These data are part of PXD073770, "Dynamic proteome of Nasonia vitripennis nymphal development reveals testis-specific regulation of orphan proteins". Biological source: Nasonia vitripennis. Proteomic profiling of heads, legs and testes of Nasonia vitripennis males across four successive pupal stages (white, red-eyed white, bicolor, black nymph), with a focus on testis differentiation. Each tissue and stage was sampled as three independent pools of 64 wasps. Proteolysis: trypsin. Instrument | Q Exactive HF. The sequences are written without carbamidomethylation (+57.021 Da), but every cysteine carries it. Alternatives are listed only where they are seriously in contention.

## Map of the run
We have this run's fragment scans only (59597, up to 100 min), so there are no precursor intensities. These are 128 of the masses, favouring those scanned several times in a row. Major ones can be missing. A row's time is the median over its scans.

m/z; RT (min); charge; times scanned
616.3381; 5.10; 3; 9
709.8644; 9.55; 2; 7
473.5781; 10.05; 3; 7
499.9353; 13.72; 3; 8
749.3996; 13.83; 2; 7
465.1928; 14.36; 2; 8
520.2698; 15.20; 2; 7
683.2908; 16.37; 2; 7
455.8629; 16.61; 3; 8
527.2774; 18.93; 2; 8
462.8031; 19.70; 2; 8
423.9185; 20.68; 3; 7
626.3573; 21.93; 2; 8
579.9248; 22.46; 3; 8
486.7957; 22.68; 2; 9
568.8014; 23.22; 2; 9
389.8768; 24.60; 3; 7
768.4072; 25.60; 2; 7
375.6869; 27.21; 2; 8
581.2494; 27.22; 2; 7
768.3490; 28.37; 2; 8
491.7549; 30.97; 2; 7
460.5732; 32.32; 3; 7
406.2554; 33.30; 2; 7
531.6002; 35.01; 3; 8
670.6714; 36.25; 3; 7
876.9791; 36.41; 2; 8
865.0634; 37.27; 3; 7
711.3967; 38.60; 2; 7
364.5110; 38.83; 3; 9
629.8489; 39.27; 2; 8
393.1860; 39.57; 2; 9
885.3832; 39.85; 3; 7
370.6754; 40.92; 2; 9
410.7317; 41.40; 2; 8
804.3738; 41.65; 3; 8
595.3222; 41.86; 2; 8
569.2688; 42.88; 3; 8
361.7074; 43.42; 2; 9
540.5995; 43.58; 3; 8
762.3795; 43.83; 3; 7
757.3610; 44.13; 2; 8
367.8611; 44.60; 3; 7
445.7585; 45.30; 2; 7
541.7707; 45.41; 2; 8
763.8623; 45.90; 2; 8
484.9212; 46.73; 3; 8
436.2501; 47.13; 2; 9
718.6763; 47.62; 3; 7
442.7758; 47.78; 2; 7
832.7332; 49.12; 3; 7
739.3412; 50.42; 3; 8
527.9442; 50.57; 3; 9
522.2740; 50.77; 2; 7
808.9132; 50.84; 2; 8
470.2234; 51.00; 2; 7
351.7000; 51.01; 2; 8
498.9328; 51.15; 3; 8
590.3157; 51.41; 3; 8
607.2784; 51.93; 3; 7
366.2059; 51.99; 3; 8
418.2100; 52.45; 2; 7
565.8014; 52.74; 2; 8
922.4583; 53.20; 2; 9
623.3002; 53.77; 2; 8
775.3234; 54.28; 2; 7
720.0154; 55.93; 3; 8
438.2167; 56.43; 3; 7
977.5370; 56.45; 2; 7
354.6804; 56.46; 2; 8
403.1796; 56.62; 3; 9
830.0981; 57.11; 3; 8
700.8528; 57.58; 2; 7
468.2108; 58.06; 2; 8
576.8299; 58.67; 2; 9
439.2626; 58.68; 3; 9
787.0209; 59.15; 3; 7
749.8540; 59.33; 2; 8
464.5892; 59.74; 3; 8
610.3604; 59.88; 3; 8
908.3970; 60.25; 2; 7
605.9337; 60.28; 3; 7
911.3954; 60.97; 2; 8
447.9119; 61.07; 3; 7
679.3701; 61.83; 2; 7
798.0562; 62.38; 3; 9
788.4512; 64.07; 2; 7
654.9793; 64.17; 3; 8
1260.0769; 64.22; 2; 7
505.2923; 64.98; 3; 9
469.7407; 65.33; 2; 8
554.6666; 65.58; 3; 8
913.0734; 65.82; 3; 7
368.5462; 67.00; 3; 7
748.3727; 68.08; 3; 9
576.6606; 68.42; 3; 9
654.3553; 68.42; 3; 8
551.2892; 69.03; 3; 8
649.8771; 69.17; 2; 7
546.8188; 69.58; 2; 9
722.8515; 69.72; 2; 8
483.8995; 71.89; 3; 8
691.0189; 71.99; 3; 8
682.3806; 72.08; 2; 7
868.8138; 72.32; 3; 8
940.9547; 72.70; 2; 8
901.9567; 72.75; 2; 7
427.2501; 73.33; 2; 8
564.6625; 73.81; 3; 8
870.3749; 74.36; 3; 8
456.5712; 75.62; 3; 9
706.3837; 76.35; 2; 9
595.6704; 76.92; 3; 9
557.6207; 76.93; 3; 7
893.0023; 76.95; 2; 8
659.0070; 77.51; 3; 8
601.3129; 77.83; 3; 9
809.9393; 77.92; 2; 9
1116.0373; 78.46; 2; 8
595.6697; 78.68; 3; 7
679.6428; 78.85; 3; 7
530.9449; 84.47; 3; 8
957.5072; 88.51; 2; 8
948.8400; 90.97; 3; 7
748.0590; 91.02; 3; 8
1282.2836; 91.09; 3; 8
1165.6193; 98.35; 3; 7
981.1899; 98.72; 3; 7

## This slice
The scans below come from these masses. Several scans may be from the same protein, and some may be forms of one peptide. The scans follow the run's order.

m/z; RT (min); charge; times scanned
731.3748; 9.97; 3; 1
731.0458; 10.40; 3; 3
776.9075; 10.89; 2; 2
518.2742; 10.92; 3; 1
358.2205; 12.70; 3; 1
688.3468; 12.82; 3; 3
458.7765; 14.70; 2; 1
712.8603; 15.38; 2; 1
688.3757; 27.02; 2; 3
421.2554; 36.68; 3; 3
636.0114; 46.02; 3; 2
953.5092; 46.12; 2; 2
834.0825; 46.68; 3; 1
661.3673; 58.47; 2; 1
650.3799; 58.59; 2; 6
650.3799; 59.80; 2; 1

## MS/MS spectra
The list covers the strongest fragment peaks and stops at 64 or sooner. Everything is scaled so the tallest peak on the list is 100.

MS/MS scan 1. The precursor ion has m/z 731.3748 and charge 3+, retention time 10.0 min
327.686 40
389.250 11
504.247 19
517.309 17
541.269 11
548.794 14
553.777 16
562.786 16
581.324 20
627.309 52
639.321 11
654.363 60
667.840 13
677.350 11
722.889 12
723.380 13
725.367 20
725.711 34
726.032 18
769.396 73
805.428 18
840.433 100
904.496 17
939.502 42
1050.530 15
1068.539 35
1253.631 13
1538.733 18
ID: SGQTHKVEGTVEVAN[+0.9840]HQGGKK (fairly high)
Protein: Apolipophorins (100120378, A0A7M7G5E8)
Peak labels:
- y8, 840.433
- y7, 769.396
- y6, 654.363
- b12++, 627.309
- y9, 939.502
- y6++, 327.686
- y10, 1068.539
- prec-H2O+++, 725.367
- b10-H2O++, 504.247
- b15, 1538.733
- y5, 517.309
- b11++, 562.786
- b11-H2O++, 553.777
- y10-H2O, 1050.530
- b13-H2O++, 667.840
- b6, 639.321
- y4, 389.250

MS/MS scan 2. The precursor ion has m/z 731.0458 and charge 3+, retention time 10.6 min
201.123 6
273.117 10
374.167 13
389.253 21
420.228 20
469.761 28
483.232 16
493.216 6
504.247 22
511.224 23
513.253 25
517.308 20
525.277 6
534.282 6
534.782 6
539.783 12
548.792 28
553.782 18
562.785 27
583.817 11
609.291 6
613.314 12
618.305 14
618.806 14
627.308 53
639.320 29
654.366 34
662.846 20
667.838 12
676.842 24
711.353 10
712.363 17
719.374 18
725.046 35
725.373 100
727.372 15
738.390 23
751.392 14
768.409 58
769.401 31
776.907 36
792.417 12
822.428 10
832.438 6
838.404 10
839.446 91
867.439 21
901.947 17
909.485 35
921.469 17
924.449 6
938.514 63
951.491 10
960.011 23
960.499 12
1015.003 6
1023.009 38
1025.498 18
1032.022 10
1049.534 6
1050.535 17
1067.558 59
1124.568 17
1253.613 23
Relative to scan 1, this peptide measures about 0.99 Da lighter. Recurring here: that scan's b6, b11++, b12++, y4, y5 and y6. Shifted by that mass: scan 1's y7 to 768.409, y8 to 839.446, y9 to 938.514, y10 to 1067.558.
ID: SGQTHKVEGTVEVANHQGGKK (high)
Protein: Apolipophorins (100120378, A0A7M7G5E8)
Peak labels:
- prec-NH3+++, 725.373
- y8, 839.446
- y9, 938.514
- y10, 1067.558
- y7, 768.409
- b12++, 627.308
- b20++, 1023.009
- y15++, 776.907
- y17++, 909.485
- prec-H2O+++, 725.046
- y6, 654.366
- b6, 639.320
- y9++, 469.761
- b11++, 562.785
- b10++, 513.253
- b13++, 676.842
- y18++, 960.011
- b12, 1253.613
- b7, 738.390
- b5, 511.224
- b10-H2O++, 504.247
- y4, 389.253
- b8, 867.439
- y13++, 662.846
- y5, 517.308
- y8++, 420.228
- b10, 1025.498
- b11-H2O++, 553.782
- y10-NH3, 1050.535
- b14++, 712.363
- b11, 1124.568
- b17++, 901.947
- a5, 483.232
- y14++, 727.372
- b12-H2O++ 13C, 618.806
- b12-H2O++, 618.305
- b4, 374.167
- b13-H2O++, 667.838
- y11++, 583.817
- y8-NH3, 822.428
- b3, 273.117
- y18-NH3++, 951.491
- y10-H2O++, 525.277
- y16-NH3++, 832.438
- y10++ 13C, 534.782
- b9, 924.449
- y10++, 534.282
- int(TV), 201.123
- b5-H2O, 493.216

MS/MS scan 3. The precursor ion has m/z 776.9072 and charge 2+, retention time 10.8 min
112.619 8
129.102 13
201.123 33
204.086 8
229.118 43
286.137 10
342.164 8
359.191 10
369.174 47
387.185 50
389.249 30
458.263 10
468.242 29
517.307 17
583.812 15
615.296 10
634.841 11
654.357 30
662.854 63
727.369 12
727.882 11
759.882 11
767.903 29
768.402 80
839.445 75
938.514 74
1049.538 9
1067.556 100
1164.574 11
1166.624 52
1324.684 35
Against scan 2, the neutral mass is about 638.32 Da lighter. Shared peaks include scan 2's y6, y7, y8, y9, y10, y11++, y13++ and y14++. Shifted by that mass: that scan's b8 to 229.118 (b2 here), b9 to 286.137 (b3 here), b10 to 387.185 (b4 here), b12 to 615.296 (b6 here).
ID: VEGTVEVANHQGGKK (high)
Protein: Apolipophorins (100120378, A0A7M7G5E8)
Peak labels:
- y10, 1067.556
- y7, 768.402
- y8, 839.445
- y9, 938.514
- y13++, 662.854
- y11, 1166.624
- b4, 387.185
- b4-H2O, 369.174
- b2, 229.118
- y13, 1324.684
- a2, 201.123
- y6, 654.357
- y4, 389.249
- prec-H2O++, 767.903
- b5-H2O, 468.242
- y5, 517.307
- y11++, 583.812
- y1-H2O, 129.102
- y14++, 727.369
- b11, 1164.574
- b3, 286.137
- b6, 615.296
- a4, 359.191
- y10-H2O, 1049.538

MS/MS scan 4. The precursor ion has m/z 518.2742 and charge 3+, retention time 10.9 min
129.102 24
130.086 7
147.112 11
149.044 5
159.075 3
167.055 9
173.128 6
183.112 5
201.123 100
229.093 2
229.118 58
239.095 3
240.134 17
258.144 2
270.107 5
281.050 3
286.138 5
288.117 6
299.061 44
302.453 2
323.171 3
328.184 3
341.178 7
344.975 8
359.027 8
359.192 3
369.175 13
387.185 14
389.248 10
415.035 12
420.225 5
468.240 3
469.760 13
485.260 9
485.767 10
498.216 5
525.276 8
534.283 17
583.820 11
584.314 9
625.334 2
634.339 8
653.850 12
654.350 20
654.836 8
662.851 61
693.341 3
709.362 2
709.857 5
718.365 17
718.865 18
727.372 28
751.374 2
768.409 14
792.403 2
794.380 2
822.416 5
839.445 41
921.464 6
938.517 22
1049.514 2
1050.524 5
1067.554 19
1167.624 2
The same neutral mass as scan 3, at another charge and at about the same time. Shared peaks include that scan's y4, y7, y8, y9, y10, y11++, y13++ and y14++.
ID: VEGTVEVANHQGGKK (high)
Protein: Apolipophorins (100120378, A0A7M7G5E8)
Peak labels:
- a2, 201.123
- y13++, 662.851
- b2, 229.118
- y8, 839.445
- y14++, 727.372
- y1-H2O, 129.102
- y9, 938.517
- y10, 1067.554
- y14-NH3++, 718.865
- y14-H2O++, 718.365
- y10++, 534.283
- y7, 768.409
- b4, 387.185
- y9++, 469.760
- b4-H2O, 369.175
- y13-H2O++, 653.850
- y11++, 583.820
- y1, 147.112
- y4, 389.248
- y12++, 634.339
- y10-H2O++, 525.276
- y1-NH3, 130.086
- int(EGT), 288.117
- int(EGT-H2O), 270.107
- y8++, 420.225
- y8-NH3, 822.416
- b3, 286.138
- y10-NH3, 1050.524
- b5-H2O, 468.240
- int(GT), 159.075
- a4, 359.192
- int(VEV), 328.184
- y12-H2O++, 625.334
- a3, 258.144
- y7-NH3, 751.374

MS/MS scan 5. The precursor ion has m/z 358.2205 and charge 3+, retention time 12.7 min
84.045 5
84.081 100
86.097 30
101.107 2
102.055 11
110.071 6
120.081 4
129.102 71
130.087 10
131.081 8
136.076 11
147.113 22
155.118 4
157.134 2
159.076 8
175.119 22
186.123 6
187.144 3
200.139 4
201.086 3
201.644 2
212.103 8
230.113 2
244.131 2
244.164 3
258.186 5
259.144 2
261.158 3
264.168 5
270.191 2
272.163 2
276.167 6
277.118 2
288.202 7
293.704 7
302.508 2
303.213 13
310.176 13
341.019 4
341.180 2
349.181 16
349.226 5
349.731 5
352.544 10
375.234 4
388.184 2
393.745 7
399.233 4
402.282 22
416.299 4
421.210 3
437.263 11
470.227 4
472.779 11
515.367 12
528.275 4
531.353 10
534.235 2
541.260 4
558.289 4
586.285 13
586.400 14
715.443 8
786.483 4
ID: KASAEALVKR (high)
Protein: Apolipophorins (100120378, A0A7M7G5E8)
Peak labels:
- imm. K-NH3, 84.081
- imm. L/I, 86.097
- y3, 402.282
- y1, 175.119
- y5, 586.400
- y2, 303.213
- y4, 515.367
- imm. E, 102.055
- y9++, 472.779
- y8++, 437.263
- prec-NH3+++, 352.544
- y6, 715.443
- int(ASA-H2O), 212.103
- y5++, 293.704
- y7++, 393.745
- imm. E-H2O, 84.045
- y4++, 258.186
- b6, 558.289
- y7, 786.483
- b5-NH3, 470.227
- b6-NH3, 541.260
- b2, 200.139
- int(ASA), 230.113
- b5++, 244.131
- a1, 101.107
- b4-NH3, 341.180
- y3++, 201.644

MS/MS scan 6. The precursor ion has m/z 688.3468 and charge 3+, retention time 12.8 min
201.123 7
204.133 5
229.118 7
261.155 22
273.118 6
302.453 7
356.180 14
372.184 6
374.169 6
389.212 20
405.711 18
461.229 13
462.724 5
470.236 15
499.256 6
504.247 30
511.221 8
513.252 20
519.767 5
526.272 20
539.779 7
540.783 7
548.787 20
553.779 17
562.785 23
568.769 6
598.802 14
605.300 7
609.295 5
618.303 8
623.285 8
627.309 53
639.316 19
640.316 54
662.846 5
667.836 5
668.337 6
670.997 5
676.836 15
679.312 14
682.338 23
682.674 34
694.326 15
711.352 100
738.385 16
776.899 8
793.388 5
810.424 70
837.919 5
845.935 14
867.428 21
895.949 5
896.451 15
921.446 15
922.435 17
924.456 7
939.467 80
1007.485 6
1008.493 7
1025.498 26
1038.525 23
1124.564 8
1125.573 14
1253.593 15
Compared with scan 2, the neutral mass is about 128.10 Da lighter. Recurring here: that scan's b9, b10, b10++, b11, b11++, b12, b12++ and b13++. Moved by the same mass: scan 2's y4 to 261.155 (y3 here), y5 to 389.212 (y4 here), y6 to 526.272 (y5 here), y7 to 640.316 (y6 here), y8 to 711.352 (y7 here).
ID: SGQTHKVEGTVEVANHQGGK (high)
Protein: Apolipophorins (100120378, A0A7M7G5E8)
Peak labels:
- y7, 711.352
- y9, 939.467
- y8, 810.424
- y6, 640.316
- b12++, 627.309
- prec-NH3+++, 682.674
- b10-H2O++, 504.247
- b10, 1025.498
- prec-H2O+++, 682.338
- y10, 1038.525
- b11++, 562.785
- y3, 261.155
- b8, 867.428
- b10++, 513.252
- y5, 526.272
- y4, 389.212
- b6, 639.316
- y8++, 405.711
- b11-H2O++, 553.779
- y9-NH3, 922.435
- b7, 738.385
- y9-H2O, 921.446
- b12, 1253.593
- b13++, 676.836
- a9, 896.451
- y7-NH3, 694.326
- y9++, 470.236
- y12++, 598.802
- y7++, 356.180
- y9-H2O++, 461.229
- b11, 1124.564
- y6-NH3, 623.285
- b5, 511.221
- y15++, 776.899
- b12-H2O++, 618.303
- int(VE), 229.118
- int(TV), 201.123
- b9, 924.456
- b10-H2O 13C, 1008.493
- b13-NH3++, 668.337
- b10-H2O, 1007.485
- b4, 374.169
- b3, 273.118
- y4-NH3, 372.184
- y2, 204.133
- y17++, 895.949
- y8-NH3, 793.388
- y10++, 519.767
- b16++, 837.919
- b13-H2O++, 667.836
- b9++, 462.724

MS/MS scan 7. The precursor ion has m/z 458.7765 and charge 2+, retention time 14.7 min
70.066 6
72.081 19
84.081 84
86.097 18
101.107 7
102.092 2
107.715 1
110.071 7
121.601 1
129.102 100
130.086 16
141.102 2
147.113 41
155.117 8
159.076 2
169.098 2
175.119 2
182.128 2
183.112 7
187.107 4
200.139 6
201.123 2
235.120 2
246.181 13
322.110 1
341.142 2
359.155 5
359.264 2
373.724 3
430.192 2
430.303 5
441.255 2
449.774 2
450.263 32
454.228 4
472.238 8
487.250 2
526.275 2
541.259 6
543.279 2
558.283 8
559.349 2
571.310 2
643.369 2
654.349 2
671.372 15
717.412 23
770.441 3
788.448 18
Relative to scan 5, this peptide measures about 156.10 Da lighter. The peaks in common include that scan's b2 and b6. Moved by the same mass: that scan's y2 to 147.113 (y1 here), y3 to 246.181 (y2 here), y4 to 359.264 (y3 here), y5 to 430.303 (y4 here), y6 to 559.349 (y5 here).
ID: KASAEALVK (high)
Protein: Apolipophorins (100120378, A0A7M7G5E8)
Peak labels:
- y1-H2O, 129.102
- imm. K-NH3, 84.081
- y1, 147.113
- prec-NH3++, 450.263
- y7, 717.412
- imm. V, 72.081
- imm. L/I, 86.097
- y8, 788.448
- y1-NH3, 130.086
- b7, 671.372
- y2, 246.181
- b6, 558.283
- b2-NH3, 183.112
- a1, 101.107
- b2, 200.139
- b6-NH3, 541.259
- int(ASAE), 359.155
- y4, 430.303
- b8, 770.441
- b7-NH3, 654.349
- y3, 359.264
- b2-H2O, 182.128
- prec-H2O++, 449.774
- int(AS), 159.076
- y5, 559.349
- b5, 487.250

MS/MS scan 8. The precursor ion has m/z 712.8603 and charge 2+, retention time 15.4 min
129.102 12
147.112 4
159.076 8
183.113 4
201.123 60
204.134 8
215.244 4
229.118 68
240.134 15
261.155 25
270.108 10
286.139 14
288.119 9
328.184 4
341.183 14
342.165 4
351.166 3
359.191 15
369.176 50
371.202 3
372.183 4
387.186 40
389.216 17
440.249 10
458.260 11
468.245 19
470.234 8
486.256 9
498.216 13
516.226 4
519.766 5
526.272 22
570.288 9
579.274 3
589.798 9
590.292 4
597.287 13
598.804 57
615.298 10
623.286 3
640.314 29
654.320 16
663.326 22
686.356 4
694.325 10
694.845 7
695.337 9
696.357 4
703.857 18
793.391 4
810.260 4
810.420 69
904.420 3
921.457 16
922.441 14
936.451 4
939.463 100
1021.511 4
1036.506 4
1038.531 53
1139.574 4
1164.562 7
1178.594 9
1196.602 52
Compared with scan 3, the neutral mass is about 128.09 Da lighter. The peaks in common include that scan's b2, b3, b4, b6 and b11. Shifted by that mass: that scan's y4 to 261.155 (y3 here), y5 to 389.216 (y4 here), y6 to 526.272 (y5 here), y7 to 640.314 (y6 here), y9 to 810.420 (y8 here).
ID: VEGTVEVANHQGGK (high)
Protein: Apolipophorins (100120378, A0A7M7G5E8)
Peak labels:
- y9, 939.463
- y8, 810.420
- b2, 229.118
- a2, 201.123
- y12++, 598.804
- y10, 1038.531
- y12, 1196.602
- b4-H2O, 369.176
- b4, 387.186
- y6, 640.314
- y3, 261.155
- y5, 526.272
- y13++, 663.326
- b5-H2O, 468.245
- prec-H2O++, 703.857
- y4, 389.216
- y9-H2O, 921.457
- y13-H2O++, 654.320
- a4, 359.191
- b3, 286.139
- y9-NH3, 922.441
- b6-H2O, 597.287
- y1-H2O, 129.102
- a5, 458.260
- y7-NH3, 694.325
- b6, 615.298
- int(EGT-H2O), 270.108
- b5, 486.256
- y12-H2O++, 589.798
- y12-H2O, 1178.594
- int(EGT), 288.119
- y11++, 570.288
- y2, 204.134
- y9++, 470.234
- int(GT), 159.076
- b11, 1164.562
- y10++, 519.766
- y8-NH3, 793.391
- y11, 1139.574
- y1, 147.112
- b7-H2O, 696.357
- y4-NH3, 372.183
- b10, 1036.506
- y12-NH3++, 590.292
- int(VEV), 328.184
- y10-NH3, 1021.511
- y6-NH3, 623.286
- y4-H2O, 371.202

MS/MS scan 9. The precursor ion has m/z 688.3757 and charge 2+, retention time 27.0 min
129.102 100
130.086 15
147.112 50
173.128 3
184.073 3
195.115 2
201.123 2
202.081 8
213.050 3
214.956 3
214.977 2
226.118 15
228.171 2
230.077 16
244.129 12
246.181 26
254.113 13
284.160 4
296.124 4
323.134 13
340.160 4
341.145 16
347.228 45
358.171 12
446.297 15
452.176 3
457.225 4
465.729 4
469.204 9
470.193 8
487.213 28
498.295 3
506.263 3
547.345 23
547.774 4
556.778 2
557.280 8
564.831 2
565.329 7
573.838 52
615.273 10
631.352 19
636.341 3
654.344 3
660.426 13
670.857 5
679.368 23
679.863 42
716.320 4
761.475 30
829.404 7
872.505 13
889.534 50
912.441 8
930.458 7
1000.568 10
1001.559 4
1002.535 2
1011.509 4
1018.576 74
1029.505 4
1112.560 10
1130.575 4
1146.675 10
ID: NDKEQTLTVTVK (high)
Protein: Apolipophorins (100120378, A0A7M7G5E8)
Peak labels:
- y1-H2O, 129.102
- y9, 1018.576
- y10++, 573.838
- y8, 889.534
- y1, 147.112
- y3, 347.228
- prec-NH3++, 679.863
- y7, 761.475
- b4, 487.213
- y2, 246.181
- y5, 547.345
- prec-H2O++, 679.368
- y11++, 631.352
- b2, 230.077
- b3-NH3, 341.145
- y4, 446.297
- y1-NH3, 130.086
- y6, 660.426
- y8-NH3, 872.505
- b3, 358.171
- int(DK), 244.129
- y9-H2O, 1000.568
- b10-H2O, 1112.560
- y10, 1146.675
- b5, 615.273
- b4-H2O, 469.204
- a2, 202.081
- b8-H2O, 912.441
- b7, 829.404
- y10-NH3++, 565.329
- b8, 930.458
- b3-H2O, 340.160
- y9-NH3, 1001.559
- b9-H2O, 1011.509
- b10, 1130.575
- b6, 716.320
- b8++, 465.729
- int(TV-CO), 173.128
- b9-H2O++, 506.263
- b2-NH3, 213.050
- int(TV), 201.123
- y10-H2O++, 564.831
- b10-H2O++, 556.778
- y2-H2O, 228.171

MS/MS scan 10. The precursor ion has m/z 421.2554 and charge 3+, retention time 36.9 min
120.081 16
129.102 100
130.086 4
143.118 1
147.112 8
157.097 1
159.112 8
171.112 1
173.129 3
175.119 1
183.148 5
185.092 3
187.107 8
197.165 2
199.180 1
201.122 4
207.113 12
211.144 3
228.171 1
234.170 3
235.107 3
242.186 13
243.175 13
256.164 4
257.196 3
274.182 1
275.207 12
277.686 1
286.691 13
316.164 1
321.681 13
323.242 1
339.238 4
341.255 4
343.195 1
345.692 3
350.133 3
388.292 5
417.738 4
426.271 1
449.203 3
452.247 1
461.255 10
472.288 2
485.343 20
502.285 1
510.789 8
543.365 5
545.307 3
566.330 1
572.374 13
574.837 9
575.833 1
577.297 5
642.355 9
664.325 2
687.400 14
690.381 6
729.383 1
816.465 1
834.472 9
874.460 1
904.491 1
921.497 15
ID: LKVSFDSPIKK (high)
Protein: Apolipophorins (100120378, A0A7M7G5E8)
Peak labels:
- y1-H2O, 129.102
- y4, 485.343
- imm. F, 120.081
- y8, 921.497
- y6, 687.400
- y4++, 243.175
- y5++, 286.691
- y5, 572.374
- b2, 242.186
- y2, 275.207
- int(SF-CO), 207.113
- y8++, 461.255
- y7, 834.472
- y10++, 574.837
- int(VS-CO), 159.112
- y1, 147.112
- y9++, 510.789
- int(VS), 187.107
- b6, 690.381
- int(PI-CO), 183.148
- y3, 388.292
- int(PIK), 339.238
- b3, 341.255
- y1-NH3, 130.086
- y7++, 417.738
- y2-H2O, 257.196
- int(PI), 211.144
- int(SP), 185.092
- int(SFD), 350.133
- int(SF), 235.107
- b6++, 345.692
- int(VSFD), 449.203
- int(SP-CO), 157.097
- int(SPIK), 426.271
- y7-H2O, 816.465
- b8, 874.460
- b3-H2O, 323.242
- y5-H2O++, 277.686
- int(KV), 228.171
- y8-H2O++, 452.247

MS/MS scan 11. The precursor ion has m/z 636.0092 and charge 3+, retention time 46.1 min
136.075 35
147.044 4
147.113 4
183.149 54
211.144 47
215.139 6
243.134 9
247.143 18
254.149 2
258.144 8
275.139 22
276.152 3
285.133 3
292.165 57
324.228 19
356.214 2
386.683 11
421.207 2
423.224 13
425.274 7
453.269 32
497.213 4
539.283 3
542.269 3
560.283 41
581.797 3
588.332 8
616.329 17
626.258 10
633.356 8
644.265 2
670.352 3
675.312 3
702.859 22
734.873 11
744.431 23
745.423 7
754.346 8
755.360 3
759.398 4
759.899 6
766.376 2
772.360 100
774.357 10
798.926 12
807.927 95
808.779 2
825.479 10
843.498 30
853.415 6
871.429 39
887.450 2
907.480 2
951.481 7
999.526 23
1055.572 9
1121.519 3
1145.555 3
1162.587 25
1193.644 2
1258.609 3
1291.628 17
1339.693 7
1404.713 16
ID: YKPILEYKVPDHFEK (high)
Protein: Apolipophorins (100120378, A0A7M7G5E8)
Peak labels:
- y6, 772.360
- y13++, 807.927
- b2, 292.165
- int(PI-CO), 183.149
- int(PI), 211.144
- y4, 560.283
- y7, 871.429
- imm. Y, 136.075
- int(PILE), 453.269
- y9, 1162.587
- b6, 744.431
- y8, 999.526
- y11++, 702.859
- b2-NH3, 275.139
- int(PIL), 324.228
- int(PILEY), 616.329
- y10, 1291.628
- y11, 1404.713
- y3, 423.224
- y13-H2O++, 798.926
- y6++, 386.683
- int(PDHFE), 626.258
- int(LE), 243.134
- y2-H2O, 258.144
- y6-H2O, 754.346
- y7-H2O, 853.415
- y12++ 13C, 759.899
- int(LE-CO), 215.139
- int(PDHF), 497.213
- y1, 147.113
- y12++, 759.398
- y9++, 581.797
- y5, 675.312
- y2, 276.152
- y4-H2O, 542.269
- y9-NH3, 1145.555
- int(HF), 285.133
- int(EYK), 421.207

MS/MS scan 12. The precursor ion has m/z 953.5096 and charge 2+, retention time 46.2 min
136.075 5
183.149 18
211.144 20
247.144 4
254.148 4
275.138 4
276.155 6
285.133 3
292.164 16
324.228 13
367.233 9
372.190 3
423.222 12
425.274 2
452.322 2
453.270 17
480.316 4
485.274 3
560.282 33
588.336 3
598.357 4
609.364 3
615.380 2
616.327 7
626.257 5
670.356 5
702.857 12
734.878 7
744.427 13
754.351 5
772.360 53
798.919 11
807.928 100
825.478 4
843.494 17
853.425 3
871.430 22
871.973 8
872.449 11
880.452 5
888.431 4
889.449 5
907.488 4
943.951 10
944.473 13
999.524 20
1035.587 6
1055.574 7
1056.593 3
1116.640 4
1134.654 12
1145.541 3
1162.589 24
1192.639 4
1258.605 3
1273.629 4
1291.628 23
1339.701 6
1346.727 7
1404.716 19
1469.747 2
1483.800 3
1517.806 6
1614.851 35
The same neutral mass as scan 11, at another charge and at about the same time. The peaks in common include scan 11's y6, y7, y8, y9, y10, y11, y11++ and y13++.
ID: YKPILEYKVPDHFEK (high)
Protein: Apolipophorins (100120378, A0A7M7G5E8)
Peak labels:
- y13++, 807.928
- y6, 772.360
- y13, 1614.851
- y4, 560.282
- y9, 1162.589
- y10, 1291.628
- y7, 871.430
- y8, 999.524
- int(PI), 211.144
- y11, 1404.716
- int(PI-CO), 183.149
- int(PILE), 453.270
- b2, 292.164
- int(PIL), 324.228
- b6, 744.427
- y11++, 702.857
- b9, 1134.654
- y3, 423.222
- y13-H2O++, 798.919
- y14++, 871.973
- b11, 1346.727
- y12, 1517.806
- b8, 1035.587
- y2, 276.155
- y6-H2O, 754.351
- imm. Y, 136.075
- int(PDHFE), 626.257
- b14++, 880.452
- b7, 907.488
- b2-NH3, 275.138
- b9-H2O, 1116.640
- y10-H2O, 1273.629
- b5-NH3, 598.357
- b12, 1483.800
- b3-NH3, 372.190
- b4-NH3, 485.274
- y7-H2O, 853.425
- int(HF), 285.133
- int(KPIL), 452.322
- b5, 615.380

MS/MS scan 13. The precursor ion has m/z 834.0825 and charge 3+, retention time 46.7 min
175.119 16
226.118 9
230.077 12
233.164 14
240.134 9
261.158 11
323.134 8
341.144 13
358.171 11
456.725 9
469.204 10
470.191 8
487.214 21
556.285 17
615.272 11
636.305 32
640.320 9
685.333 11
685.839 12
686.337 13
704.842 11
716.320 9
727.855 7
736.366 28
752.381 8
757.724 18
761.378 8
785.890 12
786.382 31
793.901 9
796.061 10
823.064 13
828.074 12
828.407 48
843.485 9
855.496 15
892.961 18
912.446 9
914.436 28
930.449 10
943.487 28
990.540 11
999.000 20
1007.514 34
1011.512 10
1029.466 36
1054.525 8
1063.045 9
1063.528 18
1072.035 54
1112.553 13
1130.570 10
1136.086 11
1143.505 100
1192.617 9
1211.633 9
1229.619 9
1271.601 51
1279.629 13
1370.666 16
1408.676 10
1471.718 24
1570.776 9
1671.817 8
Compared with scan 9, this peptide measures about 1124.49 Da heavier. Recurring here: that scan's b2, b3, b4, b5, b6, b8 and b10. Moved by the same mass: that scan's y1 to 1271.601 (y10 here), y2 to 1370.666 (y11 here), y3 to 1471.718 (y12 here), y4 to 1570.776 (y13 here), y5 to 1671.817 (y14 here).
ID: NDKEQTLTVTVKNDQTEYFAR (high)
Protein: Apolipophorins (100120378, A0A7M7G5E8)
Peak labels:
- y9, 1143.505
- y18++, 1072.035
- y10, 1271.601
- prec-NH3+++, 828.407
- y8, 1029.466
- y17++, 1007.514
- y10++, 636.305
- y6, 786.382
- y12++, 736.366
- y7, 914.436
- y16++, 943.487
- y12, 1471.718
- b4, 487.214
- y17-NH3++, 999.000
- y19+++, 757.724
- y15++, 892.961
- y18-NH3++, 1063.528
- y4, 556.285
- y1, 175.119
- y11, 1370.666
- b3-NH3, 341.144
- y11++ 13C, 686.337
- b10-H2O, 1112.553
- b2, 230.077
- y13++, 785.890
- prec-H2O+++, 828.074
- y11++, 685.839
- y5, 685.333
- b5, 615.272
- y19++, 1136.086
- b3, 358.171
- y20+++, 796.061
- b9-H2O, 1011.512
- b10, 1130.570
- b4-H2O, 469.204
- b8, 930.449
- b6, 716.320
- b14++, 793.901
- b8-H2O++, 456.725
- b8-H2O, 912.446
- y18-H2O++, 1063.045
- y13, 1570.776
- b11-H2O, 1211.633
- b4-NH3, 470.191
- y14, 1671.817
- y12-NH3++, 727.855

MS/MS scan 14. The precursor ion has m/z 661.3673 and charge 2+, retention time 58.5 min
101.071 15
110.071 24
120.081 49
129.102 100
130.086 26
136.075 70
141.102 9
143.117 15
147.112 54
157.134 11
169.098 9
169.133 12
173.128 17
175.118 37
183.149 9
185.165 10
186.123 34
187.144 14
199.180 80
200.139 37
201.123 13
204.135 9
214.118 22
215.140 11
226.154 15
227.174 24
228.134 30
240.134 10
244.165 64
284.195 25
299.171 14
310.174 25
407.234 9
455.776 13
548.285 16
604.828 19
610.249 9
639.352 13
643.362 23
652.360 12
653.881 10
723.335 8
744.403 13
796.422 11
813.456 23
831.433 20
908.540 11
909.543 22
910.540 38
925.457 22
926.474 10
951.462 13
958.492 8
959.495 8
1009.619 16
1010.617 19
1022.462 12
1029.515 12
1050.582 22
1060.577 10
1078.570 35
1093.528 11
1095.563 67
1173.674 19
ID: IIGIEGTAISTPK, carrying a sodium ion in place of a proton (+21.982 Da) at an undetermined site (fairly high)
Protein: Apolipophorins (100120378, A0A7M7G5E8)
Peak labels:
- y1-H2O, 129.102
- a2, 199.180
- y11, 1095.563
- y2, 244.165
- y1, 147.112
- b11, 1078.570
- y1-NH3, 130.086
- b3, 284.195
- b2, 227.174
- a11, 1050.582
- y9, 925.457
- y12++, 604.828
- y11++, 548.285
- y2-H2O, 226.154
- prec-H2O++, 652.360

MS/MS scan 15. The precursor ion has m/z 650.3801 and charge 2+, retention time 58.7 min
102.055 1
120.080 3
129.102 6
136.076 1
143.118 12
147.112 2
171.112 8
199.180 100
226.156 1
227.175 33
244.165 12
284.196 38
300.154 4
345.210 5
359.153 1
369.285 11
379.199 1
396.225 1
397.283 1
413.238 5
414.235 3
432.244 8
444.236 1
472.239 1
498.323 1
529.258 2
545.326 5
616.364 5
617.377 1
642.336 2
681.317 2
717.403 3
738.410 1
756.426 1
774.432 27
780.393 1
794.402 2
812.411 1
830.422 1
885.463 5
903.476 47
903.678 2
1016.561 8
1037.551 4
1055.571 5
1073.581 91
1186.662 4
Against scan 14, the neutral mass is about 21.97 Da lighter. The peaks in common include scan 14's b2, b3, y1 and y2. Shifted by that mass: that scan's y9 to 903.476, y11 to 1073.581.
ID: IIGIEGTAISTPK (high)
Protein: Apolipophorins (100120378, A0A7M7G5E8)
Peak labels:
- a2, 199.180
- y11, 1073.581
- y9, 903.476
- b3, 284.196
- b2, 227.175
- y8, 774.432
- y2, 244.165
- int(IG-CO), 143.118
- a4, 369.285
- y4, 432.244
- y10, 1016.561
- int(IG), 171.112
- y1-H2O, 129.102
- int(IGIE), 413.238
- y6, 616.364
- y9-H2O, 885.463
- y11-H2O, 1055.571
- y3, 345.210
- y5, 545.326
- y12, 1186.662
- int(GIE), 300.154
- y7, 717.403
- y4-H2O, 414.235
- y1, 147.112
- b4, 397.283
- imm. E, 102.055
- y8-H2O, 756.426
- y2-H2O, 226.156
- int(EGTA), 359.153

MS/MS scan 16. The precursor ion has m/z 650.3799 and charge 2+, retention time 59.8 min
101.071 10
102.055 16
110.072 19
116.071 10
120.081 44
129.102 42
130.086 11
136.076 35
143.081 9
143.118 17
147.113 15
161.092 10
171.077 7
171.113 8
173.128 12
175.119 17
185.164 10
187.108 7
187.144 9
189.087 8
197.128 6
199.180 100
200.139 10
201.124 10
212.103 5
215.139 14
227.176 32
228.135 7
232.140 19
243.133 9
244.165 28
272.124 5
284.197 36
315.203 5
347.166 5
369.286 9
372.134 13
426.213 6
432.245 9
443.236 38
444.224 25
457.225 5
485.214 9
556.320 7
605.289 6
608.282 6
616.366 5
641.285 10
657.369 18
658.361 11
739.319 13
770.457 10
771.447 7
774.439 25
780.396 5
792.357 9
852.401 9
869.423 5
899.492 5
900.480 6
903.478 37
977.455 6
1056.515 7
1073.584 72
The same precursor as scan 15. The peaks in common include scan 15's b3, y1, y2, y4, y6, y8, y9 and y11.
ID: IIGIEGTAISTPK (high)
Protein: Apolipophorins (100120378, A0A7M7G5E8)
Peak labels:
- a2, 199.180
- y11, 1073.584
- y1-H2O, 129.102
- y9-H2O++, 443.236
- y9, 903.478
- b3, 284.197
- b2, 227.176
- y2, 244.165
- y8, 774.439
- int(IG-CO), 143.118
- imm. E, 102.055
- y1, 147.113
- int(IE-CO), 215.139
- int(IS-CO), 173.128
- y1-NH3, 130.086
- int(ST-CO), 161.092
- int(IS), 201.124
- y4, 432.245
- int(IE), 243.133
- int(IG), 171.113
- int(ST), 189.087
- int(ST-H2O), 171.077
- y6, 616.366

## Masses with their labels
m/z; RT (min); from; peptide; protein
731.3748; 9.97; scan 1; SGQTHKVEGTVEVAN[+0.9840]HQGGKK; Apolipophorins (A0A7M7G5E8)
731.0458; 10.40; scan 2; SGQTHKVEGTVEVANHQGGKK; Apolipophorins (A0A7M7G5E8)
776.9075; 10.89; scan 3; VEGTVEVANHQGGKK; Apolipophorins (A0A7M7G5E8)
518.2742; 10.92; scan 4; VEGTVEVANHQGGKK; Apolipophorins (A0A7M7G5E8)
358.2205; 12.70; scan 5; KASAEALVKR; Apolipophorins (A0A7M7G5E8)
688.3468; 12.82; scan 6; SGQTHKVEGTVEVANHQGGK; Apolipophorins (A0A7M7G5E8)
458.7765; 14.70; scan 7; KASAEALVK; Apolipophorins (A0A7M7G5E8)
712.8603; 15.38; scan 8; VEGTVEVANHQGGK; Apolipophorins (A0A7M7G5E8)
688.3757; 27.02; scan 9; NDKEQTLTVTVK; Apolipophorins (A0A7M7G5E8)
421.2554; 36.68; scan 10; LKVSFDSPIKK; Apolipophorins (A0A7M7G5E8)
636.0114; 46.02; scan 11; YKPILEYKVPDHFEK; Apolipophorins (A0A7M7G5E8)
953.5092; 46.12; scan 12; YKPILEYKVPDHFEK; Apolipophorins (A0A7M7G5E8)
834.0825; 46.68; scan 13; NDKEQTLTVTVKNDQTEYFAR; Apolipophorins (A0A7M7G5E8)
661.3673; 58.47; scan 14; IIGIEGTAISTPK with a sodium ion in place of a proton (+21.982 Da); the site is not settled; Apolipophorins (A0A7M7G5E8)
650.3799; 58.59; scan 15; IIGIEGTAISTPK; Apolipophorins (A0A7M7G5E8)
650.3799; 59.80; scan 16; IIGIEGTAISTPK; Apolipophorins (A0A7M7G5E8)

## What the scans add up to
- Scans 1, 2, 3, 4, 5, 6, 7, 8, 9, 10, 11, 12, 13, 14, 15 and 16: 11 peptides of Apolipophorins (100120378, A0A7M7G5E8). These scans cover residues 1041-1081, 1092-1106, 1118-1138 and 1153-1165 of its 3385 residues.